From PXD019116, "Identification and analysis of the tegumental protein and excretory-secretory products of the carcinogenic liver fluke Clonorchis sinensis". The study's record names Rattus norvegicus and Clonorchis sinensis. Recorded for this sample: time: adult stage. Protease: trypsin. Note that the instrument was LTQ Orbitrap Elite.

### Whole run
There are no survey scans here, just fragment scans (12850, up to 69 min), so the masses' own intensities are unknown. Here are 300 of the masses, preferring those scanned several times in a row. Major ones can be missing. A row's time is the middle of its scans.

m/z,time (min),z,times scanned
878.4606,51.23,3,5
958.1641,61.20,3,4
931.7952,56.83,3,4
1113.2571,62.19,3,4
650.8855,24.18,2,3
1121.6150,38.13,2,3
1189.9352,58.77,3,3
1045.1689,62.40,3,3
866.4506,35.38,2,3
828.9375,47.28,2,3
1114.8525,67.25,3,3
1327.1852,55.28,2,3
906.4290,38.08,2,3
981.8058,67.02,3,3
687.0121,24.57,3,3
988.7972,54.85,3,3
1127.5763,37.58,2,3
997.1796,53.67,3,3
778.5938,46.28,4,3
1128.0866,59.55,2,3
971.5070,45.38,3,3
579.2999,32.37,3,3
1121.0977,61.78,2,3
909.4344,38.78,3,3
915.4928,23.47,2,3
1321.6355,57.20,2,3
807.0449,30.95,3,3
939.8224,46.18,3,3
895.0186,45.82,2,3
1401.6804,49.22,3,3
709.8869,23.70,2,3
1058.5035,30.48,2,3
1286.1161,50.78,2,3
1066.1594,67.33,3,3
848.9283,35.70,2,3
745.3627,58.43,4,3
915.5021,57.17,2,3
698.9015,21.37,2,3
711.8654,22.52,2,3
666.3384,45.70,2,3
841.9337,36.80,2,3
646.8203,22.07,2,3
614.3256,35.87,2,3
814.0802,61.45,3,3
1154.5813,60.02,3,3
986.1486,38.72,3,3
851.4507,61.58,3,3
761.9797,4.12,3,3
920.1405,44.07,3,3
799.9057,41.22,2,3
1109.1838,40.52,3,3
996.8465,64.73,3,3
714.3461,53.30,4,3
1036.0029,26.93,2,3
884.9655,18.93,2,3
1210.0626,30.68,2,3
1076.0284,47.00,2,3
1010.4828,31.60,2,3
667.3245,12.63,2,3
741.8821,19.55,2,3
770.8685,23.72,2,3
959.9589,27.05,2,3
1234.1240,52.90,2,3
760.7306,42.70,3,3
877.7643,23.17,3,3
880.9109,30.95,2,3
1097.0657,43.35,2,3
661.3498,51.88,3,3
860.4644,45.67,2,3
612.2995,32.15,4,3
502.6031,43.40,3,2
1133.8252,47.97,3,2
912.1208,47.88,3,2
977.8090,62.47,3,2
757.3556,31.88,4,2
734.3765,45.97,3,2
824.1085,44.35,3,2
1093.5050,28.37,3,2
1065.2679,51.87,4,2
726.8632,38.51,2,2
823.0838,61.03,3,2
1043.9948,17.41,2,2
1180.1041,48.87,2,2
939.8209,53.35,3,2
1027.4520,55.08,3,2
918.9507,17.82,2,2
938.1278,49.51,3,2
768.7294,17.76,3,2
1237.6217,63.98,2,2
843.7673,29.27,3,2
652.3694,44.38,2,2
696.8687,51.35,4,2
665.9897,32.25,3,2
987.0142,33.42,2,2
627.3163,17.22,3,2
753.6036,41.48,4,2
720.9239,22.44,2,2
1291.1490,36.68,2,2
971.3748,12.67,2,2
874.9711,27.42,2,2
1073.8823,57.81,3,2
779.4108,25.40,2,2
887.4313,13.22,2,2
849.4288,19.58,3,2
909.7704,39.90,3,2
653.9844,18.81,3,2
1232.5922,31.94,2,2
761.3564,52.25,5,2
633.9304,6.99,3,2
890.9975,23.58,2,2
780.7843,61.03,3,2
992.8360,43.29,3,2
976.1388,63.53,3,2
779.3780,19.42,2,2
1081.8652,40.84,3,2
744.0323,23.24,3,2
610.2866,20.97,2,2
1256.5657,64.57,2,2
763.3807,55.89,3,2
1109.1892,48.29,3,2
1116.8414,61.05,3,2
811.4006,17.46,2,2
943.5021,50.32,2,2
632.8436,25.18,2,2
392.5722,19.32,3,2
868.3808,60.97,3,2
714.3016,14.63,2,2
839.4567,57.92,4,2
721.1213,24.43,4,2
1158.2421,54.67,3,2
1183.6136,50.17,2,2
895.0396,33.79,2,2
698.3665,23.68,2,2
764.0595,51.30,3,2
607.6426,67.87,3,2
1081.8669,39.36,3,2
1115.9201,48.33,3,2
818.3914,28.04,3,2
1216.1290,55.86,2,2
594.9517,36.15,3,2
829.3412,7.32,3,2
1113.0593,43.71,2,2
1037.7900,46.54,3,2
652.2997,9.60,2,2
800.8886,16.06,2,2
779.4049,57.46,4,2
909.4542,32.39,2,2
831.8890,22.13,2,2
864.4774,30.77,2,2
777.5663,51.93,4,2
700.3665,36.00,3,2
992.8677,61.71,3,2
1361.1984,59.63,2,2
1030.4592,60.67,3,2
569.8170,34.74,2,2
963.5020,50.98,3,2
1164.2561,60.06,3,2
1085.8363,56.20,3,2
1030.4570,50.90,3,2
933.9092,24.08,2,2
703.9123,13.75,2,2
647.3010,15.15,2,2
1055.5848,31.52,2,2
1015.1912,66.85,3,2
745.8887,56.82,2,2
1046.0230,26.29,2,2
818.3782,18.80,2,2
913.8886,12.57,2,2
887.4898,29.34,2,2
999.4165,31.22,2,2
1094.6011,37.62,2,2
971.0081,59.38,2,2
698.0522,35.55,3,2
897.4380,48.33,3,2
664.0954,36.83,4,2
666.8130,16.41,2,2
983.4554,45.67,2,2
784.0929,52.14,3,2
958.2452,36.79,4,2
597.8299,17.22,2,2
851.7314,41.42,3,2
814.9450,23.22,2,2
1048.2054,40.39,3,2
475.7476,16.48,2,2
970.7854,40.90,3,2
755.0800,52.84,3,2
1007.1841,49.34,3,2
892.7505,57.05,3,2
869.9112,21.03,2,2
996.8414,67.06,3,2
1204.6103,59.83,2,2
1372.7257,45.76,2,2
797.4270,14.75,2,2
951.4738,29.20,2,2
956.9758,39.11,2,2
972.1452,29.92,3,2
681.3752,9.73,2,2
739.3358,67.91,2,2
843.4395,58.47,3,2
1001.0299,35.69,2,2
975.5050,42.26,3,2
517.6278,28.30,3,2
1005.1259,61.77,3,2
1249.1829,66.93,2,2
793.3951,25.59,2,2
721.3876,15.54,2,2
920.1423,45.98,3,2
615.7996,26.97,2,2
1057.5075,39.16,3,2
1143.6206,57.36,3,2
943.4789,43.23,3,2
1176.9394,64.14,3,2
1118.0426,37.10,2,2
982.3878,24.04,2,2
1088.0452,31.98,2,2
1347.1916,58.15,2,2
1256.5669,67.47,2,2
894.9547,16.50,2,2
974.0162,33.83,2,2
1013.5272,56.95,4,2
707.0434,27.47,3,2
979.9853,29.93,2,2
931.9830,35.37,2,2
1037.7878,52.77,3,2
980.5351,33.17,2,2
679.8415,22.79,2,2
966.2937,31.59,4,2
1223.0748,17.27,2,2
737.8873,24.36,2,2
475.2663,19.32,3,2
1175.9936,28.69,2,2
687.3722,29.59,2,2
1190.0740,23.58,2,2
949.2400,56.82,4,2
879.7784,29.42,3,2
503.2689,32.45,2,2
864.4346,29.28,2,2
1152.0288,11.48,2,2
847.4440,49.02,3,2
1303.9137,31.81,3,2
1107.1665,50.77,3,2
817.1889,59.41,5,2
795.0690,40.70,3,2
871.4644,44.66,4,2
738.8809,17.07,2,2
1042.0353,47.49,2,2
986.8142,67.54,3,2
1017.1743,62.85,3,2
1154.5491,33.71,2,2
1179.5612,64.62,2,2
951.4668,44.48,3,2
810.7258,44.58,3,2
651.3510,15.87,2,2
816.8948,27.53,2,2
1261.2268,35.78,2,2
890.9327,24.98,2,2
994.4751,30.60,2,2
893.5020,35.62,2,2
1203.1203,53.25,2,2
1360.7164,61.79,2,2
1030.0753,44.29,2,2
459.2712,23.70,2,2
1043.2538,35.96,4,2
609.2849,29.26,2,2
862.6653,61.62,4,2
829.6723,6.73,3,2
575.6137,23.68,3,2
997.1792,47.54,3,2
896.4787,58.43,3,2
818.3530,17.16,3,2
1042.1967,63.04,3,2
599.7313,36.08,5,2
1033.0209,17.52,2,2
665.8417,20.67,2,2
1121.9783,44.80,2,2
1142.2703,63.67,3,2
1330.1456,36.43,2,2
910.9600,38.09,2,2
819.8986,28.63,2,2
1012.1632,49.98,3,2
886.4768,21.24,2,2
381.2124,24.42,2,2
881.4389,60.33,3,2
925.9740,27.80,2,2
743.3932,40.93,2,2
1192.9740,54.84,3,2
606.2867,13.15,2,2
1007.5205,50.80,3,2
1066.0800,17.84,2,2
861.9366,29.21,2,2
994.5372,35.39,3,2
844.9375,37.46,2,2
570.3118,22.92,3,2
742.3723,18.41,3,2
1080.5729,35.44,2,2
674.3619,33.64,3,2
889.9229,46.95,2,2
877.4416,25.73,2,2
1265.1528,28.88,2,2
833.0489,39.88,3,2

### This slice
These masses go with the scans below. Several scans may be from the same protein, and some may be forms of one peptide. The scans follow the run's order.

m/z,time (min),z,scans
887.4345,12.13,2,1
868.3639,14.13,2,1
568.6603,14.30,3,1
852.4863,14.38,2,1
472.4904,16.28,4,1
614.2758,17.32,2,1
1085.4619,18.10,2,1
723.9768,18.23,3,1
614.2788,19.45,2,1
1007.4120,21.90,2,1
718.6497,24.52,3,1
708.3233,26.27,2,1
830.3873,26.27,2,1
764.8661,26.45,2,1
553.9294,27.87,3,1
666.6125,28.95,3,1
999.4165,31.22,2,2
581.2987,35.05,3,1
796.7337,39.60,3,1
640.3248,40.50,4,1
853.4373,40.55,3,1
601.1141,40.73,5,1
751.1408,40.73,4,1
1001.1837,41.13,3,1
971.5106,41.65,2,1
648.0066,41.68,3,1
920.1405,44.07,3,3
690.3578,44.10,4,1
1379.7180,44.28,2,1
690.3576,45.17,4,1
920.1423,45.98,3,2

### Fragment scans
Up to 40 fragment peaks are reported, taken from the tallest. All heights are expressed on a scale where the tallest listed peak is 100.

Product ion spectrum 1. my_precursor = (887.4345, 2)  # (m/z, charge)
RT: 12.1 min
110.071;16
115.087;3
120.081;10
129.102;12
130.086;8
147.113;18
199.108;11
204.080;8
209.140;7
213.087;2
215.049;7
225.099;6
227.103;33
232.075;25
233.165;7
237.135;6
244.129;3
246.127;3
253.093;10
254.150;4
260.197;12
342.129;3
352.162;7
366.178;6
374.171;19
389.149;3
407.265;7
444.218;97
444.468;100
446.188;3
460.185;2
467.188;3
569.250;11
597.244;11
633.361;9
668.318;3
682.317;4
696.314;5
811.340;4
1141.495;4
Explained peaks:
110.071 → imm H
120.081 → imm F
129.102 → y(1)-H2O
130.086 → y(1)-NH3
147.113 → y(1)
204.080 → a(2)
232.075 → b(2)
260.197 → y(2)
342.129 → DPE internal
352.162 → DHV internal
366.178 → LDH internal
374.171 → PEF internal
389.149 → C(+57.02)LD internal
407.265 → y(3)
446.188 → DKSD internal
460.185 → b(4)
467.188 → DHVD internal
569.250 → a(5)
597.244 → b(5)
633.361 → y(5)
668.318 → a(6)
696.314 → b(6)
811.340 → b(7)
1141.495 → b(10)
Suggested sequence: AC(+57.02)LDHVDKSDPEFLK (confident, 99%)

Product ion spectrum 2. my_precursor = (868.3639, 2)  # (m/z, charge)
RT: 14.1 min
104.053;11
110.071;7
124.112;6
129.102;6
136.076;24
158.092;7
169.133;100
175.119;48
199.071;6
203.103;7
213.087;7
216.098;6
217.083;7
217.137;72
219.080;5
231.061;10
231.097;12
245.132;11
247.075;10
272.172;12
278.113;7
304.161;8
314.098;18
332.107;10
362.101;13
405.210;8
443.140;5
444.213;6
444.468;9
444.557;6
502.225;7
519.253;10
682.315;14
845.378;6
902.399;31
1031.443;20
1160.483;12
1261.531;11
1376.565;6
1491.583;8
Explained peaks:
104.053 → imm M
136.076 → imm Y
158.092 → y(1)-NH3
175.119 → y(1)
199.071 → DT-H2O internal
203.103 → TE-CO internal
213.087 → TE-H2O internal
216.098 → NT internal
217.083 → DT internal
217.137 → a(2)
219.080 → MD-CO internal
231.061 → DD internal
231.097 → TE internal
245.132 → b(2)
247.075 → MD internal
278.113 → YN internal
304.161 → y(2)
314.098 → DDT-H2O internal
332.107 → DDT internal
362.101 → MDD internal
405.210 → y(3)
502.225 → y(4)-NH3
519.253 → y(4)
682.315 → y(5)
845.378 → y(6)
902.399 → y(7)
1031.443 → y(8)
1160.483 → y(9)
1261.531 → y(10)
1376.565 → y(11)
1491.583 → y(12)
Suggested sequence: LMDDTEEGYYNTER (confident, 99%)

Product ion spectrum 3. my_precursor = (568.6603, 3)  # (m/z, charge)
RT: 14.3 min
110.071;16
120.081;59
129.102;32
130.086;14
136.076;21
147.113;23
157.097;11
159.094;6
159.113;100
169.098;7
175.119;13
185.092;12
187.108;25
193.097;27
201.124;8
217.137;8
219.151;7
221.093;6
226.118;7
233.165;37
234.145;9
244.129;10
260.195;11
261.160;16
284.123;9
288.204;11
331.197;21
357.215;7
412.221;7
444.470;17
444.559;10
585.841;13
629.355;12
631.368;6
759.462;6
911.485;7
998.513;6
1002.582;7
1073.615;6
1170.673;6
Explained peaks:
120.081 → imm F
129.102 → y(1)-H2O
130.086 → y(1)-NH3
147.113 → y(1)
157.097 → SP-CO internal
159.113 → a(2)
169.098 → b(2)-H2O
185.092 → SP internal
187.108 → b(2)
201.124 → LS internal
233.165 → FL-CO internal
244.129 → DK internal
260.195 → y(2)
261.160 → FL internal
284.123 → PAD internal
412.221 → PADK internal
585.841 → y(10)^2
629.355 → y(11)^2
631.368 → y(5)
759.462 → y(6)
1002.582 → y(8)
1170.673 → y(10)
Suggested sequence: SVFLSPADKKEELLK (confident, 99%)

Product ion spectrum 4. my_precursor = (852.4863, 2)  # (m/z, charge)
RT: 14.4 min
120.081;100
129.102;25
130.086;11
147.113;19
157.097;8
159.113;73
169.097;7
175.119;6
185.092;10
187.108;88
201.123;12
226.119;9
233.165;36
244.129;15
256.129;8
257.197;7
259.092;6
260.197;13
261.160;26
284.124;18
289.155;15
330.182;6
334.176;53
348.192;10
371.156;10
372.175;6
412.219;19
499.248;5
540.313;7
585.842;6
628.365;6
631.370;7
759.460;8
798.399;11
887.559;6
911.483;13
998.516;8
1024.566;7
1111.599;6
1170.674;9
Same neutral mass as scan 3, in a different charge state and at about the same time. Shared peaks include that scan's b(2), y(1), y(2), y(5), y(6), y(10) and y(10)^2.
Explained peaks:
120.081 → imm F
129.102 → y(1)-H2O
130.086 → y(1)-NH3
147.113 → y(1)
157.097 → SP-CO internal
159.113 → a(2)
169.097 → b(2)-H2O
185.092 → SP internal
187.108 → b(2)
201.123 → LS internal
233.165 → FL-CO internal
244.129 → DK internal
256.129 → SPA internal
257.197 → KK internal
259.092 → EE internal
260.197 → y(2)
261.160 → FL internal
284.124 → PAD internal
330.182 → FLS-H2O internal
334.176 → b(3)
348.192 → FLS internal
371.156 → SPAD internal
372.175 → EEL internal
412.219 → PADK internal
540.313 → PADKK internal
585.842 → y(10)^2
631.370 → y(5)
759.460 → y(6)
887.559 → y(7)
1170.674 → y(10)
Suggested sequence: SVFLSPADKKEELLK (confident, 99%)

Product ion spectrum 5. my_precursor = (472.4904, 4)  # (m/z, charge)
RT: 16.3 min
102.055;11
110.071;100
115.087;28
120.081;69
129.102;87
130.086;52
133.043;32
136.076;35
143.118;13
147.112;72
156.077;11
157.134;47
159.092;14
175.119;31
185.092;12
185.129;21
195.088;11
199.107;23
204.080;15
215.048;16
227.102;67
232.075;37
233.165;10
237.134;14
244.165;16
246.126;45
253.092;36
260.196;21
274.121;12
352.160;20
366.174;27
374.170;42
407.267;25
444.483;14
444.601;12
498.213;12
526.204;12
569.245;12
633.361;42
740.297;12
Compared with scan 1, the neutral mass is about 113.08 Da heavier. The peaks in common include scan 1's y(1), y(2), y(3) and y(5).
Explained peaks:
102.055 → imm E
110.071 → imm H
120.081 → imm F
129.102 → y(1)-H2O
130.086 → y(1)-NH3
133.043 → imm C(cam)
147.112 → y(1)
157.134 → a(2)
185.129 → b(2)
260.196 → y(2)
352.160 → DHV internal
366.174 → LDH internal
374.170 → PEF internal
407.267 → y(3)
526.204 → C(+57.02)LDH internal
633.361 → y(5)
Suggested sequence: LAC(+57.02)LDHVDKSDPEFLK (probable, 90%)

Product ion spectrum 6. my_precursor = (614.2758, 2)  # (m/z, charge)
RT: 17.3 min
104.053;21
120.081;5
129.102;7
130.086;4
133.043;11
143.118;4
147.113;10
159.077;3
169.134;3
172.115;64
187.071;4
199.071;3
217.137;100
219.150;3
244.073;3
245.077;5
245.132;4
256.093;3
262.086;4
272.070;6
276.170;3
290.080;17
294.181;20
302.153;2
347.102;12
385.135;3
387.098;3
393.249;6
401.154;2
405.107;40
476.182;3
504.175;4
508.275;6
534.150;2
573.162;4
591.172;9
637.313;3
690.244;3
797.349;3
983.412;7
Explained peaks:
104.053 → imm M
120.081 → imm F
129.102 → y(1)-H2O
130.086 → y(1)-NH3
133.043 → imm C(cam)
147.113 → y(1)
159.077 → GE-CO internal
187.071 → GE internal
217.137 → a(2)
245.077 → ED internal
245.132 → b(2)
262.086 → EC(+57.02)-CO internal
272.070 → EC(+57.02)-H2O internal
276.170 → y(2)-H2O
290.080 → EC(+57.02) internal
294.181 → y(2)
302.153 → b(3)
347.102 → GEC(+57.02) internal
387.098 → C(+57.02)ED-H2O internal
393.249 → y(3)
405.107 → C(+57.02)ED internal
504.175 → C(+57.02)EDV internal
508.275 → y(4)
534.150 → EC(+57.02)ED internal
637.313 → y(5)
797.349 → y(6)
983.412 → y(8)
Suggested sequence: MIGEC(+57.02)EDVFK (confident, 99%)

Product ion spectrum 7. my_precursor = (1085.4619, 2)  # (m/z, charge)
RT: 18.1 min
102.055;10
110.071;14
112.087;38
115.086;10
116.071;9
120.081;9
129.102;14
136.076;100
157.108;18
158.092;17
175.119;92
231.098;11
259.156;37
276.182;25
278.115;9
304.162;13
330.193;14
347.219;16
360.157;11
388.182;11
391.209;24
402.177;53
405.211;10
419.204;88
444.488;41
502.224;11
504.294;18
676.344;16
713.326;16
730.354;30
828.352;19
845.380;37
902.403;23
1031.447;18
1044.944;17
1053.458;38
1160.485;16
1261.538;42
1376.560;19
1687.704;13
Relative to scan 2, the neutral mass is about 434.20 Da heavier. Recurring here: scan 2's y(2), y(3), y(6), y(7), y(8), y(9), y(10) and y(11).
Explained peaks:
102.055 → imm E
112.087 → imm R-NH3
120.081 → imm F
136.076 → imm Y
157.108 → y(1)-H2O
158.092 → y(1)-NH3
175.119 → y(1)
231.098 → TE internal
276.182 → a(2)
278.115 → YN internal
304.162 → y(2)
388.182 → y(3)-NH3
391.209 → a(3)
402.177 → b(3)-NH3
405.211 → y(3)
419.204 → b(3)
502.224 → y(4)-NH3
730.354 → b(6)-CH4SO
828.352 → y(6)-NH3
845.380 → y(6)
902.403 → y(7)
1031.447 → y(8)
1053.458 → parent-CH4SO^2
1160.485 → y(9)
1261.538 → y(10)
1376.560 → y(11)
1687.704 → y(14)-CH4SO
Suggested sequence: RFDLM(+15.99)DDTEEGYYNTER (confident, 99%)

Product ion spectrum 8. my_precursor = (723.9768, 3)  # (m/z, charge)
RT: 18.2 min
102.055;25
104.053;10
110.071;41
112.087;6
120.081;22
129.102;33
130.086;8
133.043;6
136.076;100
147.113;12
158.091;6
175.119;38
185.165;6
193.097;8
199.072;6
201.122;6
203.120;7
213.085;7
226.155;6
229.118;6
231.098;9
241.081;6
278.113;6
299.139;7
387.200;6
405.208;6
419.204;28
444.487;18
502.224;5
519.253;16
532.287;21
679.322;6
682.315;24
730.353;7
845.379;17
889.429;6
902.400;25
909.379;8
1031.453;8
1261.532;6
The same neutral mass as scan 7, in a different charge state and at about the same time. Shared peaks include that scan's b(3), y(1), y(3), y(6), y(7) and y(10).
Explained peaks:
102.055 → imm E
104.053 → imm M
112.087 → imm R-NH3
120.081 → imm F
136.076 → imm Y
158.091 → y(1)-NH3
175.119 → y(1)
201.122 → DL-CO internal
213.085 → TE-H2O internal
229.118 → DL internal
231.098 → TE internal
278.113 → YN internal
387.200 → y(3)-H2O
405.208 → y(3)
419.204 → b(3)
502.224 → y(4)-NH3
519.253 → y(4)
532.287 → b(4)
679.322 → b(5)
682.315 → y(5)
730.353 → b(6)-CH4SO
845.379 → y(6)
902.400 → y(7)
909.379 → b(7)
1261.532 → y(10)
Suggested sequence: RFDLM(+15.99)DDTEEGYYNTER (confident, 99%)

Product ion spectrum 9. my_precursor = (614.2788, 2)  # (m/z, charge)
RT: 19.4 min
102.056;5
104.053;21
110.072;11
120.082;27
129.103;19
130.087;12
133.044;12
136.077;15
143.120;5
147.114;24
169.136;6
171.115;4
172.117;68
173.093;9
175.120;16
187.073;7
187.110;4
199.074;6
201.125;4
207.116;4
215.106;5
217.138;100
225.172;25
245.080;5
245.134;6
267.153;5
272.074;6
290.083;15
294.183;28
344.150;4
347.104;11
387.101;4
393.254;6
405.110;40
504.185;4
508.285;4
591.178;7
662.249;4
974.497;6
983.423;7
Same precursor as scan 6, but 2 min later. The peaks in common include that scan's b(2), y(1), y(2), y(3), y(4) and y(8).
Explained peaks:
102.056 → imm E
104.053 → imm M
120.082 → imm F
129.103 → y(1)-H2O
130.087 → y(1)-NH3
133.044 → imm C(cam)
143.120 → IG-CO internal
147.114 → y(1)
171.115 → IG internal
187.073 → GE internal
187.110 → DV-CO internal
215.106 → DV internal
217.138 → a(2)
245.080 → ED internal
245.134 → b(2)
272.074 → EC(+57.02)-H2O internal
290.083 → EC(+57.02) internal
294.183 → y(2)
344.150 → EDV internal
347.104 → GEC(+57.02) internal
387.101 → C(+57.02)ED-H2O internal
393.254 → y(3)
405.110 → C(+57.02)ED internal
508.285 → y(4)
983.423 → y(8)
Suggested sequence: MIGEC(+57.02)EDVFK (confident, 99%)

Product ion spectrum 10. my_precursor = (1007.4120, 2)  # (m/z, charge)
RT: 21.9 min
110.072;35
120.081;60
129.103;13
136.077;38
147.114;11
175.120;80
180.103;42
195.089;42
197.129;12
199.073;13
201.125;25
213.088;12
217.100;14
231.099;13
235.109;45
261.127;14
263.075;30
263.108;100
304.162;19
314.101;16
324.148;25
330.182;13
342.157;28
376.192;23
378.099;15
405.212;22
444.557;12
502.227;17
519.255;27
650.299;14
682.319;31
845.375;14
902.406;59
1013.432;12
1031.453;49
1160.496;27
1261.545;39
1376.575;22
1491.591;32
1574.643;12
Against scan 8, the neutral mass is about 156.10 Da lighter. Shared peaks include that scan's y(1), y(3), y(4), y(5), y(6), y(7) and y(10). Moved by the same mass: scan 8's b(3) to 263.108 (b(2) here), b(4) to 376.192 (b(3) here).
Explained peaks:
120.081 → imm F
136.077 → imm Y
175.120 → y(1)
213.088 → TE-H2O internal
231.099 → TE internal
235.109 → a(2)
261.127 → LM(+15.99) internal
263.108 → b(2)
304.162 → y(2)
376.192 → b(3)
378.099 → M(+15.99)DD internal
405.212 → y(3)
502.227 → y(4)-NH3
519.255 → y(4)
682.319 → y(5)
845.375 → y(6)
902.406 → y(7)
1013.432 → y(8)-H2O
1031.453 → y(8)
1160.496 → y(9)
1261.545 → y(10)
1376.575 → y(11)
1491.591 → y(12)
1574.643 → y(13)-CH4SO
Suggested sequence: FDLM(+15.99)DDTEEGYYNTER (confident, 99%)

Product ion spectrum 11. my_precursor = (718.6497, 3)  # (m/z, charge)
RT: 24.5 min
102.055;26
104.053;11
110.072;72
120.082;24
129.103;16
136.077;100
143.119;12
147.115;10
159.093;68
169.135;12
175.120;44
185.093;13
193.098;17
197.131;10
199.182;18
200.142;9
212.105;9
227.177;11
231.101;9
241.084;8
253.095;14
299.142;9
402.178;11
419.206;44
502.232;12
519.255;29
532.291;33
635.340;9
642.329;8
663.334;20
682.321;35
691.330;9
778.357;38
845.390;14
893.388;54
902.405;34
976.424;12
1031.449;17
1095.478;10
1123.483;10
Against scan 8, this peptide measures about 15.98 Da lighter. The peaks in common include scan 8's b(3), b(4), y(1), y(4), y(5), y(6) and y(7). Moved by the same mass: scan 8's b(5) to 663.334, b(7) to 893.388.
Explained peaks:
102.055 → imm E
104.053 → imm M
120.082 → imm F
136.077 → imm Y
175.120 → y(1)
231.101 → TE internal
402.178 → b(3)-NH3
419.206 → b(3)
502.232 → y(4)-NH3
519.255 → y(4)
532.291 → b(4)
635.340 → a(5)
663.334 → b(5)
682.321 → y(5)
778.357 → b(6)
845.390 → y(6)
893.388 → b(7)
902.405 → y(7)
976.424 → b(8)-H2O
1031.449 → y(8)
1095.478 → a(9)
1123.483 → b(9)
Suggested sequence: RFDLMDDTEEGYYNTER (confident, 99%)

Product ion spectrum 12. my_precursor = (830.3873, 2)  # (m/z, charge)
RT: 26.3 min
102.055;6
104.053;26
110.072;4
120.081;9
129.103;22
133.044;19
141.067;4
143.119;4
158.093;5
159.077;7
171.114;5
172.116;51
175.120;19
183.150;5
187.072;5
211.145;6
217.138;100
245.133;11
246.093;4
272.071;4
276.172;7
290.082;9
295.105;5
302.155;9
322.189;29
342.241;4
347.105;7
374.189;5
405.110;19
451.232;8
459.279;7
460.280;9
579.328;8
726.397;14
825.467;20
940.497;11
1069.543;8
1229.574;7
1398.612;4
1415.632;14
Compared with scan 9, this peptide measures about 432.22 Da heavier. Recurring here: scan 9's b(2). Shifted by that mass: scan 9's y(1) to 579.328 (y(4) here), y(2) to 726.397 (y(5) here), y(3) to 825.467 (y(6) here), y(4) to 940.497 (y(7) here), y(8) to 1415.632 (y(11) here).
Explained peaks:
102.055 → imm E
104.053 → imm M
120.081 → imm F
133.044 → imm C(cam)
143.119 → IG-CO internal
158.093 → y(1)-NH3
159.077 → GE-CO internal
171.114 → IG internal
175.120 → y(1)
187.072 → GE internal
217.138 → a(2)
245.133 → b(2)
272.071 → EC(+57.02)-H2O internal
276.172 → FK internal
290.082 → EC(+57.02) internal
302.155 → b(3)
322.189 → y(2)
347.105 → GEC(+57.02) internal
405.110 → C(+57.02)ED internal
451.232 → y(3)
579.328 → y(4)
726.397 → y(5)
825.467 → y(6)
940.497 → y(7)
1069.543 → y(8)
1229.574 → y(9)
1398.612 → y(11)-NH3
1415.632 → y(11)
Suggested sequence: MIGEC(+57.02)EDVFKEFR (confident, 99%)

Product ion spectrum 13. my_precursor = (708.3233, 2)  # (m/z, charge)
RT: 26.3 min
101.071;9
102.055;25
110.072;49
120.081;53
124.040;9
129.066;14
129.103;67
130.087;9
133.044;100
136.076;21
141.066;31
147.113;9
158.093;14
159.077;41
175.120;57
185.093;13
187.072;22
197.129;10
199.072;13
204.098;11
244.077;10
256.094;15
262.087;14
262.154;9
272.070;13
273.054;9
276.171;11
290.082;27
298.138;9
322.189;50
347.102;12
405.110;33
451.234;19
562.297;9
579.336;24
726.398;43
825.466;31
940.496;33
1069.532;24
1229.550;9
Relative to scan 12, the neutral mass is about 244.13 Da lighter. Recurring here: that scan's y(2), y(3), y(4), y(5), y(6), y(7), y(8) and y(9).
Explained peaks:
102.055 → imm E
120.081 → imm F
133.044 → imm C(cam)
158.093 → y(1)-NH3
159.077 → a(2)
175.120 → y(1)
187.072 → b(2)
262.087 → EC(+57.02)-CO internal
272.070 → EC(+57.02)-H2O internal
276.171 → FK internal
290.082 → EC(+57.02) internal
322.189 → y(2)
347.102 → b(3)
405.110 → C(+57.02)ED internal
451.234 → y(3)
562.297 → y(4)-NH3
579.336 → y(4)
726.398 → y(5)
825.466 → y(6)
940.496 → y(7)
1069.532 → y(8)
1229.550 → y(9)
Suggested sequence: GEC(+57.02)EDVFKEFR (confident, 99%)

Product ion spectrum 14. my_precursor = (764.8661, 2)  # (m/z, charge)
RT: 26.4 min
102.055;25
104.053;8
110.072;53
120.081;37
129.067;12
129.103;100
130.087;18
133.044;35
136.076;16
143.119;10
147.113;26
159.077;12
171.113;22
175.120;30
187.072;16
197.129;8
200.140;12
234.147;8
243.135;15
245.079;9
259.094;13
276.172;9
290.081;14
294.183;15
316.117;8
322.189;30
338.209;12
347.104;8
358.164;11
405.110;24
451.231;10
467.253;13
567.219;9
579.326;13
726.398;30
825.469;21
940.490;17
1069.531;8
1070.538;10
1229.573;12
Against scan 13, the neutral mass is about 113.09 Da heavier. Shared peaks include that scan's y(2), y(3), y(4), y(5), y(6), y(7), y(8) and y(9).
Explained peaks:
102.055 → imm E
120.081 → imm F
133.044 → imm C(cam)
143.119 → a(2)
171.113 → b(2)
175.120 → y(1)
322.189 → y(2)
347.104 → GEC(+57.02) internal
405.110 → C(+57.02)ED internal
451.231 → y(3)
579.326 → y(4)
726.398 → y(5)
825.469 → y(6)
940.490 → y(7)
1069.531 → y(8)
1070.538 → y(8) isotope
1229.573 → y(9)
Suggested sequence: IGEC(+57.02)EDVFKEFR (confident, 99%)

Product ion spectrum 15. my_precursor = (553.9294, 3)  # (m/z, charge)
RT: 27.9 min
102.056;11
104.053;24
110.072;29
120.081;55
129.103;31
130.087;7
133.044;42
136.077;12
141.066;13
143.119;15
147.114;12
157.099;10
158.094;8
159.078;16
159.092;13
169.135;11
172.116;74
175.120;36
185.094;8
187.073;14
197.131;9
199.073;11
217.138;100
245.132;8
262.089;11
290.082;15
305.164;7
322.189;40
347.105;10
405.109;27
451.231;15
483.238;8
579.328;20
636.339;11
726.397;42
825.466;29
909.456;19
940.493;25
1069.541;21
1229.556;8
The same neutral mass as scan 12, in a different charge state, but 2 min later. Shared peaks include scan 12's y(1), y(2), y(3), y(4), y(5), y(6), y(7) and y(8).
Explained peaks:
102.056 → imm E
104.053 → imm M
120.081 → imm F
133.044 → imm C(cam)
158.094 → y(1)-NH3
159.078 → GE-CO internal
175.120 → y(1)
187.073 → GE internal
217.138 → a(2)
245.132 → b(2)
262.089 → EC(+57.02)-CO internal
290.082 → EC(+57.02) internal
305.164 → y(2)-NH3
322.189 → y(2)
347.105 → GEC(+57.02) internal
405.109 → C(+57.02)ED internal
451.231 → y(3)
579.328 → y(4)
726.397 → y(5)
825.466 → y(6)
940.493 → y(7)
1069.541 → y(8)
Suggested sequence: MIGEC(+57.02)EDVFKEFR (confident, 99%)

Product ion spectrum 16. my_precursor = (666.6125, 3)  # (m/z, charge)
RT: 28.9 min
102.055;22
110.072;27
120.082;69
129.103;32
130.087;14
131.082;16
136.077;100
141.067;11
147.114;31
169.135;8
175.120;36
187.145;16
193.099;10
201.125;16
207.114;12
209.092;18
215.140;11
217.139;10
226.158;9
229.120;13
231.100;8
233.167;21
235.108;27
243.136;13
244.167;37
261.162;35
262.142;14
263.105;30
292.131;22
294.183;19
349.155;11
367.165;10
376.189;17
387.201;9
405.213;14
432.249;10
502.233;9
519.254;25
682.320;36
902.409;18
Against scan 10, the neutral mass is about 15.99 Da lighter. The peaks in common include scan 10's b(2), b(3), y(1), y(3), y(4), y(5) and y(7).
Explained peaks:
102.055 → imm E
120.082 → imm F
136.077 → imm Y
175.120 → y(1)
201.125 → DL-CO internal
229.120 → DL internal
231.100 → TE internal
235.108 → a(2)
263.105 → b(2)
376.189 → b(3)
387.201 → y(3)-H2O
405.213 → y(3)
502.233 → y(4)-NH3
519.254 → y(4)
682.320 → y(5)
902.409 → y(7)
Suggested sequence: FDLMDDTEEGYYNTER (probable, 90%)

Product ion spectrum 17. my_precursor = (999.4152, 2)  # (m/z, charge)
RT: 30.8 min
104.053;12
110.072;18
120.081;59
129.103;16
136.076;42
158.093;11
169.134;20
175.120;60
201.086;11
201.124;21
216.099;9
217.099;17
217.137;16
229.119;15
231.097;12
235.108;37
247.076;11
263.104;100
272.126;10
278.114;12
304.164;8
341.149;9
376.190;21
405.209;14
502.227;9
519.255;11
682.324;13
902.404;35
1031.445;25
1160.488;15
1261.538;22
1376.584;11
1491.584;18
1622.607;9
Same neutral mass as scan 16, at another charge, but 2 min later. Shared peaks include that scan's b(2), b(3), y(1), y(3), y(4), y(5) and y(7).
Explained peaks:
104.053 → imm M
120.081 → imm F
136.076 → imm Y
158.093 → y(1)-NH3
175.120 → y(1)
201.124 → DL-CO internal
216.099 → NT internal
229.119 → DL internal
231.097 → TE internal
235.108 → a(2)
247.076 → MD internal
263.104 → b(2)
278.114 → YN internal
304.164 → y(2)
376.190 → b(3)
405.209 → y(3)
502.227 → y(4)-NH3
519.255 → y(4)
682.324 → y(5)
902.404 → y(7)
1031.445 → y(8)
1160.488 → y(9)
1261.538 → y(10)
1376.584 → y(11)
1491.584 → y(12)
Suggested sequence: FDLMDDTEEGYYNTER (confident, 99%)

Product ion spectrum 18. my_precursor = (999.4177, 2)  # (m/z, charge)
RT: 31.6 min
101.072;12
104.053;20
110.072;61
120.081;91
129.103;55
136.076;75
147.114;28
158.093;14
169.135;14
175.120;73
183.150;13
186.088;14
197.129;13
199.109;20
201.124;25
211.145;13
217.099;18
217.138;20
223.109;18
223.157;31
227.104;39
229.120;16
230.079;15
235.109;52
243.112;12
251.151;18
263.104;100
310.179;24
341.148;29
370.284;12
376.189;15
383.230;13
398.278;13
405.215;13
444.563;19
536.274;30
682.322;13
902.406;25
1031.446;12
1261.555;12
The same precursor as scan 17. Shared peaks include that scan's b(2), b(3), y(1), y(3), y(5), y(7), y(8) and y(10).
Explained peaks:
104.053 → imm M
120.081 → imm F
136.076 → imm Y
158.093 → y(1)-NH3
175.120 → y(1)
201.124 → DL-CO internal
229.120 → DL internal
235.109 → a(2)
263.104 → b(2)
376.189 → b(3)
405.215 → y(3)
682.322 → y(5)
902.406 → y(7)
1031.446 → y(8)
1261.555 → y(10)
Suggested sequence: FDLMDDTEEGYYNTER (confident, 99%)

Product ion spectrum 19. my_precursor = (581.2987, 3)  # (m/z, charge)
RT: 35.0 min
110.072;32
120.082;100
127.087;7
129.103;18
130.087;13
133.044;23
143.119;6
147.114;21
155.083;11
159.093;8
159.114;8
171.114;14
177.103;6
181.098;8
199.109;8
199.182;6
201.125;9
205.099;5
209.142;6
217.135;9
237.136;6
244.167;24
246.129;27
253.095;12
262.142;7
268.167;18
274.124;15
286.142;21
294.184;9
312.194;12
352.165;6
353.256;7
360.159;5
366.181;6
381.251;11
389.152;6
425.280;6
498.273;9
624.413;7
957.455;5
Explained peaks:
110.072 → imm H
129.103 → y(1)-H2O
130.087 → y(1)-NH3
133.044 → imm C(cam)
143.119 → a(2)
147.114 → y(1)
171.114 → b(2)
262.142 → y(2)
286.142 → b(3)
352.165 → DHV internal
366.181 → LDH internal
389.152 → DLC(+57.02) internal
498.273 → y(4)
957.455 → y(8)
Suggested sequence: LGDLC(+57.02)LLAC(+57.02)LDHVDK (probable, 90%)

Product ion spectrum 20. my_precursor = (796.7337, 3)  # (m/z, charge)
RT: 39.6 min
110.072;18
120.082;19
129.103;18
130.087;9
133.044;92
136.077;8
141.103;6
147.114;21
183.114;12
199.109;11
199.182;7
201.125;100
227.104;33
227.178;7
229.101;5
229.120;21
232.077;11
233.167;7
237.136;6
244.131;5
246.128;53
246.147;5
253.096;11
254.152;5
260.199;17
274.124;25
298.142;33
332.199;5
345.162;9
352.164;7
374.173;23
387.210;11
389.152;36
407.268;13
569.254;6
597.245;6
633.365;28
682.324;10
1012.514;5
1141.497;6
Relative to scan 5, the neutral mass is about 501.25 Da heavier. Recurring here: scan 5's y(1), y(2), y(3) and y(5).
Explained peaks:
110.072 → imm H
120.082 → imm F
129.103 → y(1)-H2O
130.087 → y(1)-NH3
133.044 → imm C(cam)
147.114 → y(1)
201.125 → a(2)
229.120 → b(2)
260.199 → y(2)
345.162 → LAC(+57.02) internal
352.164 → DHV internal
374.173 → PEF internal
387.210 → LC(+57.02)L internal
389.152 → b(3)
407.268 → y(3)
633.365 → y(5)
Suggested sequence: DLC(+57.02)LLAC(+57.02)LDHVDKSDPEFLK (probable, 90%)

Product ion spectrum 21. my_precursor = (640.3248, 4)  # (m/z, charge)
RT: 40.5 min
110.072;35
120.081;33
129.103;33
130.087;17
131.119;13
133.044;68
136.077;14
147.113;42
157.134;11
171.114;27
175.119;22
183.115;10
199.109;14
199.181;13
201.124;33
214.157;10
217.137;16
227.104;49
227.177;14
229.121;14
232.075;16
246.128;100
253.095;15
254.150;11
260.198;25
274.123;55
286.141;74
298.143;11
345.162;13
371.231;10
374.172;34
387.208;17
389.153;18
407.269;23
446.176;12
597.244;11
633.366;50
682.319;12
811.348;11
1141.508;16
Against scan 20, the neutral mass is about 170.09 Da heavier. Recurring here: that scan's y(1), y(2), y(3) and y(5).
Explained peaks:
110.072 → imm H
120.081 → imm F
129.103 → y(1)-H2O
130.087 → y(1)-NH3
133.044 → imm C(cam)
147.113 → y(1)
171.114 → b(2)
260.198 → y(2)
286.141 → b(3)
345.162 → LAC(+57.02) internal
374.172 → PEF internal
387.208 → LC(+57.02)L internal
389.153 → DLC(+57.02) internal
407.269 → y(3)
446.176 → GDLC(+57.02) internal
633.366 → y(5)
Suggested sequence: LGDLC(+57.02)LLAC(+57.02)LDHVDKSDPEFLK (probable, 90%)

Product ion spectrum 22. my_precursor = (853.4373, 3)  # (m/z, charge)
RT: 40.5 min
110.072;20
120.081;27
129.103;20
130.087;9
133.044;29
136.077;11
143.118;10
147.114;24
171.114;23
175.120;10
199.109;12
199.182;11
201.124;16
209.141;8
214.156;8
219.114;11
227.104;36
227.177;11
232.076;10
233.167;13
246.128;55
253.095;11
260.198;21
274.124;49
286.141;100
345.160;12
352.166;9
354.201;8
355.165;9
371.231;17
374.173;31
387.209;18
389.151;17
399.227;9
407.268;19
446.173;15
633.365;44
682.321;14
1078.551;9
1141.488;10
Same neutral mass as scan 21, at another charge and at about the same time. Recurring here: scan 21's b(2), b(3), y(1), y(2), y(3) and y(5).
Explained peaks:
110.072 → imm H
120.081 → imm F
129.103 → y(1)-H2O
130.087 → y(1)-NH3
133.044 → imm C(cam)
143.118 → a(2)
147.114 → y(1)
171.114 → b(2)
199.109 → PE-CO internal
199.182 → LL-CO internal
227.104 → PE internal
227.177 → LL internal
232.076 → AC(+57.02) internal
246.128 → LC(+57.02)-CO internal
253.095 → DH internal
260.198 → y(2)
274.124 → LC(+57.02) internal
286.141 → b(3)
345.160 → LAC(+57.02) internal
352.166 → DHV internal
371.231 → a(4)
374.173 → PEF internal
387.209 → LC(+57.02)L internal
389.151 → DLC(+57.02) internal
399.227 → b(4)
407.268 → y(3)
446.173 → GDLC(+57.02) internal
633.365 → y(5)
1078.551 → y(9)
Suggested sequence: LGDLC(+57.02)LLAC(+57.02)LDHVDKSDPEFLK (probable, 90%)

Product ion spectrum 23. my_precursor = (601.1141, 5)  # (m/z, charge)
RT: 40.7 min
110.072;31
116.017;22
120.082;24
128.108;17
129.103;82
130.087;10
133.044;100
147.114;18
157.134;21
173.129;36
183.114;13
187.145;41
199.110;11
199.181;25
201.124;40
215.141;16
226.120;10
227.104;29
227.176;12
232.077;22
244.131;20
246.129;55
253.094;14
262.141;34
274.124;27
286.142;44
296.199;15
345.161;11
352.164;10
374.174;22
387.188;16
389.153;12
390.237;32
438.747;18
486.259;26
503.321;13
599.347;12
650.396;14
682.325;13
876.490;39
Explained peaks:
110.072 → imm H
120.082 → imm F
129.103 → y(1)-H2O
130.087 → y(1)-NH3
133.044 → imm C(cam)
147.114 → y(1)
173.129 → a(2)
183.114 → b(2)-H2O
201.124 → b(2)
244.131 → y(2)-H2O
262.141 → y(2)
286.142 → LGD internal
296.199 → b(3)-H2O
345.161 → LAC(+57.02) internal
352.164 → DHV internal
374.174 → PEF internal
387.188 → TLGD internal
389.153 → DLC(+57.02) internal
390.237 → y(3)
438.747 → y(7)^2
486.259 → b(5)
503.321 → y(4)
599.347 → b(6)
650.396 → y(5)
876.490 → y(7)
Suggested sequence: VTLGDLC(+57.02)LLAC(+57.02)LDHVDKSDPEFLKDK (probable, 90%)

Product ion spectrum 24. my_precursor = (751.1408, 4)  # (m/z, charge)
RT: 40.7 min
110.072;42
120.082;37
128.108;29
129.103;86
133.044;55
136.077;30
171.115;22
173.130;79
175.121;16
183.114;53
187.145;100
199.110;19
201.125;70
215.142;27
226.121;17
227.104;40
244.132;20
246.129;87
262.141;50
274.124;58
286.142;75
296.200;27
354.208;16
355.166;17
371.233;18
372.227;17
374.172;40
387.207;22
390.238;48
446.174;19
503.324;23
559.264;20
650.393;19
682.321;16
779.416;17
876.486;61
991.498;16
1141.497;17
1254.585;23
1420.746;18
The same neutral mass as scan 23, at another charge and at about the same time. The peaks in common include scan 23's b(2), y(2), y(3), y(4), y(5) and y(7).
Explained peaks:
110.072 → imm H
120.082 → imm F
129.103 → y(1)-H2O
133.044 → imm C(cam)
171.115 → LG internal
173.130 → a(2)
183.114 → b(2)-H2O
187.145 → TL-CO internal
199.110 → PE-CO internal
201.125 → b(2)
215.142 → TL internal
227.104 → PE internal
244.132 → y(2)-H2O
246.129 → LC(+57.02)-CO internal
262.141 → y(2)
274.124 → LC(+57.02) internal
286.142 → LGD internal
296.200 → b(3)-H2O
371.233 → b(4)
372.227 → y(3)-H2O
374.172 → PEF internal
387.207 → LC(+57.02)L internal
390.238 → y(3)
446.174 → GDLC(+57.02) internal
503.324 → y(4)
650.393 → y(5)
779.416 → y(13)^2
876.486 → y(7)
991.498 → y(8)
1420.746 → y(12)
Suggested sequence: VTLGDLC(+57.02)LLAC(+57.02)LDHVDKSDPEFLKDK (probable, 90%)

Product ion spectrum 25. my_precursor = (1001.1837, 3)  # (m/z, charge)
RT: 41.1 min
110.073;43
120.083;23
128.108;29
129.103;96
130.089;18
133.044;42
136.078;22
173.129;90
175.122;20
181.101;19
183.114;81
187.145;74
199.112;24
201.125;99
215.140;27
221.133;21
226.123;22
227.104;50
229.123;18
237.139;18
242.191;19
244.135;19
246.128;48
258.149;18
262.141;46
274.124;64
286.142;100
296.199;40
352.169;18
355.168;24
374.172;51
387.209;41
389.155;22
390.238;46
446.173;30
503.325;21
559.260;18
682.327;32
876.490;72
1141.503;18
Same neutral mass as scan 24, at another charge and at about the same time. Recurring here: that scan's b(2), y(2), y(3), y(4) and y(7).
Explained peaks:
110.073 → imm H
120.083 → imm F
129.103 → y(1)-H2O
130.089 → y(1)-NH3
133.044 → imm C(cam)
173.129 → a(2)
183.114 → b(2)-H2O
201.125 → b(2)
244.135 → y(2)-H2O
262.141 → y(2)
286.142 → LGD internal
296.199 → b(3)-H2O
374.172 → PEF internal
387.209 → LC(+57.02)L internal
389.155 → DLC(+57.02) internal
390.238 → y(3)
446.173 → GDLC(+57.02) internal
503.325 → y(4)
876.490 → y(7)
Suggested sequence: VTLGDLC(+57.02)LLAC(+57.02)LDHVDKSDPEFLKDK (possible, 60%)

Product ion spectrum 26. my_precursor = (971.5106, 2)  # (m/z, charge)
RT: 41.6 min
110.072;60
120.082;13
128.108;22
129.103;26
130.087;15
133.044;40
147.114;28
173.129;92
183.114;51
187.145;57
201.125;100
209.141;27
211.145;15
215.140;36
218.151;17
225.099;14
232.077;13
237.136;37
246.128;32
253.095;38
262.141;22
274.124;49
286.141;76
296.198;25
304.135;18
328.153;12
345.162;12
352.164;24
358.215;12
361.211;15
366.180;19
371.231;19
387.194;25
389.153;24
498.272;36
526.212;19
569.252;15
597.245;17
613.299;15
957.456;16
Relative to scan 19, the neutral mass is about 200.13 Da heavier. The peaks in common include that scan's y(1), y(2), y(4) and y(8).
Explained peaks:
110.072 → imm H
129.103 → y(1)-H2O
130.087 → y(1)-NH3
133.044 → imm C(cam)
147.114 → y(1)
173.129 → a(2)
183.114 → b(2)-H2O
187.145 → TL-CO internal
201.125 → b(2)
209.141 → HV-CO internal
215.140 → TL internal
225.099 → DH-CO internal
232.077 → AC(+57.02) internal
237.136 → HV internal
246.128 → LC(+57.02)-CO internal
253.095 → DH internal
262.141 → y(2)
274.124 → LC(+57.02) internal
286.141 → LGD internal
296.198 → b(3)-H2O
345.162 → LAC(+57.02) internal
352.164 → DHV internal
361.211 → y(3)
366.180 → LDH internal
371.231 → b(4)
389.153 → DLC(+57.02) internal
498.272 → y(4)
526.212 → C(+57.02)LDH internal
613.299 → y(5)
957.456 → y(8)
Suggested sequence: VTLGDLC(+57.02)LLAC(+57.02)LDHVDK (confident, 99%)

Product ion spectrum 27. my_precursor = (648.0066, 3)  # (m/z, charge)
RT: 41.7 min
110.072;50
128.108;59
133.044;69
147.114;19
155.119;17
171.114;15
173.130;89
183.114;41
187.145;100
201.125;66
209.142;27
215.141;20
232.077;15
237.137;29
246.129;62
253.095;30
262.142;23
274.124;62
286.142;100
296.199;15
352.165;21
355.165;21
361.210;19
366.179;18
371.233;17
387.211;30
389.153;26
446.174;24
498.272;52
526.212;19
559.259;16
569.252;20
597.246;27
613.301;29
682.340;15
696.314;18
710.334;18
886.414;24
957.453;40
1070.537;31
The same neutral mass as scan 26, in a different charge state and at about the same time. Recurring here: scan 26's b(2), b(4), y(1), y(2), y(3), y(4), y(5) and y(8).
Explained peaks:
110.072 → imm H
133.044 → imm C(cam)
147.114 → y(1)
173.130 → a(2)
183.114 → b(2)-H2O
201.125 → b(2)
262.142 → y(2)
286.142 → LGD internal
296.199 → b(3)-H2O
352.165 → DHV internal
361.210 → y(3)
366.179 → LDH internal
371.233 → b(4)
387.211 → LC(+57.02)L internal
389.153 → DLC(+57.02) internal
446.174 → GDLC(+57.02) internal
498.272 → y(4)
526.212 → C(+57.02)LDH internal
613.301 → y(5)
886.414 → y(7)
957.453 → y(8)
1070.537 → y(9)
Suggested sequence: VTLGDLC(+57.02)LLAC(+57.02)LDHVDK (confident, 99%)

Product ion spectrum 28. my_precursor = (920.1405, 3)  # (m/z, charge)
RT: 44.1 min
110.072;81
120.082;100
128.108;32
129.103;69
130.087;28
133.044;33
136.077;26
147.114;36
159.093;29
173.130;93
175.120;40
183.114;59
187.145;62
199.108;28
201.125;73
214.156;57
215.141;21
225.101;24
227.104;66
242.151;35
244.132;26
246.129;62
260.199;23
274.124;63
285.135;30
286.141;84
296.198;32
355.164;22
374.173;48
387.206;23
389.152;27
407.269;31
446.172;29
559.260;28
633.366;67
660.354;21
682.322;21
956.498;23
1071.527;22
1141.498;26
Against scan 22, this peptide measures about 200.11 Da heavier. The peaks in common include that scan's y(1), y(2), y(3) and y(5).
Explained peaks:
110.072 → imm H
120.082 → imm F
129.103 → y(1)-H2O
130.087 → y(1)-NH3
133.044 → imm C(cam)
147.114 → y(1)
173.130 → a(2)
183.114 → b(2)-H2O
201.125 → b(2)
260.199 → y(2)
286.141 → LGD internal
296.198 → b(3)-H2O
374.173 → PEF internal
387.206 → LC(+57.02)L internal
389.152 → DLC(+57.02) internal
407.269 → y(3)
446.172 → GDLC(+57.02) internal
633.366 → y(5)
1071.527 → y(18)-H2O^2
Suggested sequence: VTLGDLC(+57.02)LLAC(+57.02)LDHVDKSDPEFLK (possible, 60%)

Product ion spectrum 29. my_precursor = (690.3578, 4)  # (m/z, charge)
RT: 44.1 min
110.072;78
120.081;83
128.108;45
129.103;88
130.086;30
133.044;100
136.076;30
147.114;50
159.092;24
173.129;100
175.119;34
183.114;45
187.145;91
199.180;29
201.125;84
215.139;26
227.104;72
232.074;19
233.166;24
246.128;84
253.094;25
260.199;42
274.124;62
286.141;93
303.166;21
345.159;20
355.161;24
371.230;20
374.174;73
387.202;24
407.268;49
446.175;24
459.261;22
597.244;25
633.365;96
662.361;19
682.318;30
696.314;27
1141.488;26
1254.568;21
Relative to scan 22, the neutral mass is about 200.11 Da heavier. Shared peaks include scan 22's y(1), y(2), y(3) and y(5). Shifted by that mass: scan 22's b(2) to 371.230 (b(4) here).
Explained peaks:
110.072 → imm H
120.081 → imm F
129.103 → y(1)-H2O
130.086 → y(1)-NH3
133.044 → imm C(cam)
147.114 → y(1)
173.129 → a(2)
183.114 → b(2)-H2O
201.125 → b(2)
260.199 → y(2)
286.141 → LGD internal
345.159 → LAC(+57.02) internal
371.230 → b(4)
374.174 → PEF internal
407.268 → y(3)
446.175 → GDLC(+57.02) internal
633.365 → y(5)
Suggested sequence: VTLGDLC(+57.02)LLAC(+57.02)LDHVDKSDPEFLK (probable, 90%)

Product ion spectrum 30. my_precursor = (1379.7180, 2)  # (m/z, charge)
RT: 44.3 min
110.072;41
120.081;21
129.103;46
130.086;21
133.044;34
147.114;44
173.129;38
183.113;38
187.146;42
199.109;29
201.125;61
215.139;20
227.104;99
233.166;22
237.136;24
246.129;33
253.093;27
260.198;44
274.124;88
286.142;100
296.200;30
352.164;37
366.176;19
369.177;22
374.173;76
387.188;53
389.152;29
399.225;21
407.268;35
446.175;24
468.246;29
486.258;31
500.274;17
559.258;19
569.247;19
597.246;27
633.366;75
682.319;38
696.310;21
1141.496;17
The same neutral mass as scan 29, at another charge and at about the same time. Shared peaks include that scan's b(2), y(1), y(2), y(3) and y(5).
Explained peaks:
110.072 → imm H
120.081 → imm F
129.103 → y(1)-H2O
130.086 → y(1)-NH3
133.044 → imm C(cam)
147.114 → y(1)
173.129 → a(2)
183.113 → b(2)-H2O
201.125 → b(2)
260.198 → y(2)
286.142 → LGD internal
296.200 → b(3)-H2O
352.164 → DHV internal
366.176 → LDH internal
374.173 → PEF internal
387.188 → TLGD internal
389.152 → DLC(+57.02) internal
399.225 → LGDL internal
407.268 → y(3)
446.175 → GDLC(+57.02) internal
468.246 → b(5)-H2O
486.258 → b(5)
633.366 → y(5)
Suggested sequence: VTLGDLC(+57.02)LLAC(+57.02)LDHVDKSDPEFLK (probable, 90%)

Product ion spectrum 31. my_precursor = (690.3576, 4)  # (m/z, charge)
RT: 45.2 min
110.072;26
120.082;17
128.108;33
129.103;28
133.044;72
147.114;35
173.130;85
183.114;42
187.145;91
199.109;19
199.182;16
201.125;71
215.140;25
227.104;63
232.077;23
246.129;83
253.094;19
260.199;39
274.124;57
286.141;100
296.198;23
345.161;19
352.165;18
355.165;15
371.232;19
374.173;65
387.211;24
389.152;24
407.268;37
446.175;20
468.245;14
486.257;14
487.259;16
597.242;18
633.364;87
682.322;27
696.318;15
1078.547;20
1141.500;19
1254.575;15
Same precursor as scan 29. Recurring here: scan 29's b(2), b(4), y(1), y(2), y(3) and y(5).
Explained peaks:
110.072 → imm H
120.082 → imm F
129.103 → y(1)-H2O
133.044 → imm C(cam)
147.114 → y(1)
173.130 → a(2)
183.114 → b(2)-H2O
201.125 → b(2)
260.199 → y(2)
286.141 → LGD internal
296.198 → b(3)-H2O
345.161 → LAC(+57.02) internal
352.165 → DHV internal
371.232 → b(4)
374.173 → PEF internal
387.211 → LC(+57.02)L internal
389.152 → DLC(+57.02) internal
407.268 → y(3)
446.175 → GDLC(+57.02) internal
468.245 → b(5)-H2O
486.257 → b(5)
487.259 → PEFL internal
633.364 → y(5)
1078.547 → y(9)
Suggested sequence: VTLGDLC(+57.02)LLAC(+57.02)LDHVDKSDPEFLK (probable, 90%)

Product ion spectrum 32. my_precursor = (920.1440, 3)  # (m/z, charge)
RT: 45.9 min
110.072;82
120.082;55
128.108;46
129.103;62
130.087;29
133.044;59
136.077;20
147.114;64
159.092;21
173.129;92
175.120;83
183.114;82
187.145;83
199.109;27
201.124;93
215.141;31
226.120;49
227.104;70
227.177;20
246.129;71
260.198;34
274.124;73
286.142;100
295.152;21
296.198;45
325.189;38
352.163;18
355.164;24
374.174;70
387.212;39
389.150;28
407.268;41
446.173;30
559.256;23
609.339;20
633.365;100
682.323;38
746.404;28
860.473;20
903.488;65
Same neutral mass as scan 29, in a different charge state, but 2 min later. Shared peaks include that scan's b(2), y(1), y(2), y(3) and y(5).
Explained peaks:
110.072 → imm H
120.082 → imm F
129.103 → y(1)-H2O
130.087 → y(1)-NH3
133.044 → imm C(cam)
147.114 → y(1)
173.129 → a(2)
183.114 → b(2)-H2O
201.124 → b(2)
260.198 → y(2)
286.142 → LGD internal
296.198 → b(3)-H2O
352.163 → DHV internal
374.174 → PEF internal
387.212 → LC(+57.02)L internal
389.150 → DLC(+57.02) internal
407.268 → y(3)
446.173 → GDLC(+57.02) internal
633.365 → y(5)
Suggested sequence: VTLGDLC(+57.02)LLAC(+57.02)LDHVDKSDPEFLK (possible, 60%)

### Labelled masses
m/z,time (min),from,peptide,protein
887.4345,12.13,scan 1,AC(+57.02)LDHVDKSDPEFLK,Prostaglandin-H2 D-isomerase (H2KVT7)
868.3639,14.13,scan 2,LMDDTEEGYYNTER,Prostaglandin-H2 D-isomerase (H2KVT7)
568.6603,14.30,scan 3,SVFLSPADKKEELLK,Prostaglandin-H2 D-isomerase (H2KVT7)
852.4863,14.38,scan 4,SVFLSPADKKEELLK,Prostaglandin-H2 D-isomerase (H2KVT7)
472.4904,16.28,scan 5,LAC(+57.02)LDHVDKSDPEFLK,Prostaglandin-H2 D-isomerase (H2KVT7)
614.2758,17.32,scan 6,MIGEC(+57.02)EDVFK,Prostaglandin-H2 D-isomerase (H2KVT7)
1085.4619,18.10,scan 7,RFDLM(+15.99)DDTEEGYYNTER,Prostaglandin-H2 D-isomerase (H2KVT7)
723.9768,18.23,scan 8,RFDLM(+15.99)DDTEEGYYNTER,Prostaglandin-H2 D-isomerase (H2KVT7)
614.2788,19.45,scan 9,MIGEC(+57.02)EDVFK,Prostaglandin-H2 D-isomerase (H2KVT7)
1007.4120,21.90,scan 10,FDLM(+15.99)DDTEEGYYNTER,Prostaglandin-H2 D-isomerase (H2KVT7)
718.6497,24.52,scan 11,RFDLMDDTEEGYYNTER,Prostaglandin-H2 D-isomerase (H2KVT7)
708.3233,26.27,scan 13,GEC(+57.02)EDVFKEFR,Prostaglandin-H2 D-isomerase (H2KVT7)
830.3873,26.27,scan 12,MIGEC(+57.02)EDVFKEFR,Prostaglandin-H2 D-isomerase (H2KVT7)
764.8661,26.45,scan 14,IGEC(+57.02)EDVFKEFR,Prostaglandin-H2 D-isomerase (H2KVT7)
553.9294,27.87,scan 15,MIGEC(+57.02)EDVFKEFR,Prostaglandin-H2 D-isomerase (H2KVT7)
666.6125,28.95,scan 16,FDLMDDTEEGYYNTER,Prostaglandin-H2 D-isomerase (H2KVT7)
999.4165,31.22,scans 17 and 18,FDLMDDTEEGYYNTER,Prostaglandin-H2 D-isomerase (H2KVT7)
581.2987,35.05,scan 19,LGDLC(+57.02)LLAC(+57.02)LDHVDK,Prostaglandin-H2 D-isomerase (H2KVT7)
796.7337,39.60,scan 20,DLC(+57.02)LLAC(+57.02)LDHVDKSDPEFLK,Prostaglandin-H2 D-isomerase (H2KVT7)
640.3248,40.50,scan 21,LGDLC(+57.02)LLAC(+57.02)LDHVDKSDPEFLK,Prostaglandin-H2 D-isomerase (H2KVT7)
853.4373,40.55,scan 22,LGDLC(+57.02)LLAC(+57.02)LDHVDKSDPEFLK,Prostaglandin-H2 D-isomerase (H2KVT7)
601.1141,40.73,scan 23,VTLGDLC(+57.02)LLAC(+57.02)LDHVDKSDPEFLKDK,Prostaglandin-H2 D-isomerase (H2KVT7)
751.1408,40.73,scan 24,VTLGDLC(+57.02)LLAC(+57.02)LDHVDKSDPEFLKDK,Prostaglandin-H2 D-isomerase (H2KVT7)
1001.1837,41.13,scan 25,VTLGDLC(+57.02)LLAC(+57.02)LDHVDKSDPEFLKDK (uncertain),"Prostaglandin-H2 D-isomerase (H2KVT7), if the peptide is right"
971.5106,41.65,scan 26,VTLGDLC(+57.02)LLAC(+57.02)LDHVDK,Prostaglandin-H2 D-isomerase (H2KVT7)
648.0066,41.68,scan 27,VTLGDLC(+57.02)LLAC(+57.02)LDHVDK,Prostaglandin-H2 D-isomerase (H2KVT7)
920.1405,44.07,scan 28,VTLGDLC(+57.02)LLAC(+57.02)LDHVDKSDPEFLK (uncertain),"Prostaglandin-H2 D-isomerase (H2KVT7), if the peptide is right"
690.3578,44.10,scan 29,VTLGDLC(+57.02)LLAC(+57.02)LDHVDKSDPEFLK,Prostaglandin-H2 D-isomerase (H2KVT7)
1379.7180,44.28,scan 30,VTLGDLC(+57.02)LLAC(+57.02)LDHVDKSDPEFLK,Prostaglandin-H2 D-isomerase (H2KVT7)
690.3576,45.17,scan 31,VTLGDLC(+57.02)LLAC(+57.02)LDHVDKSDPEFLK,Prostaglandin-H2 D-isomerase (H2KVT7)
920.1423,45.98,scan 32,VTLGDLC(+57.02)LLAC(+57.02)LDHVDKSDPEFLK (uncertain),"Prostaglandin-H2 D-isomerase (H2KVT7), if the peptide is right"

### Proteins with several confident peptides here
- Scans 1, 2, 3, 4, 5, 6, 7, 8, 9, 10, 11, 12, 13, 14, 15, 16, 17, 18, 19, 20, 21, 22, 23, 24, 26, 27, 29, 30 and 31: 16 peptides of Prostaglandin-H2 D-isomerase (CLF_113114, H2KVT7). These scans cover residues 83-127 and 158-183 of its 213 residues. Scans 25, 28 and 32 may belong here too.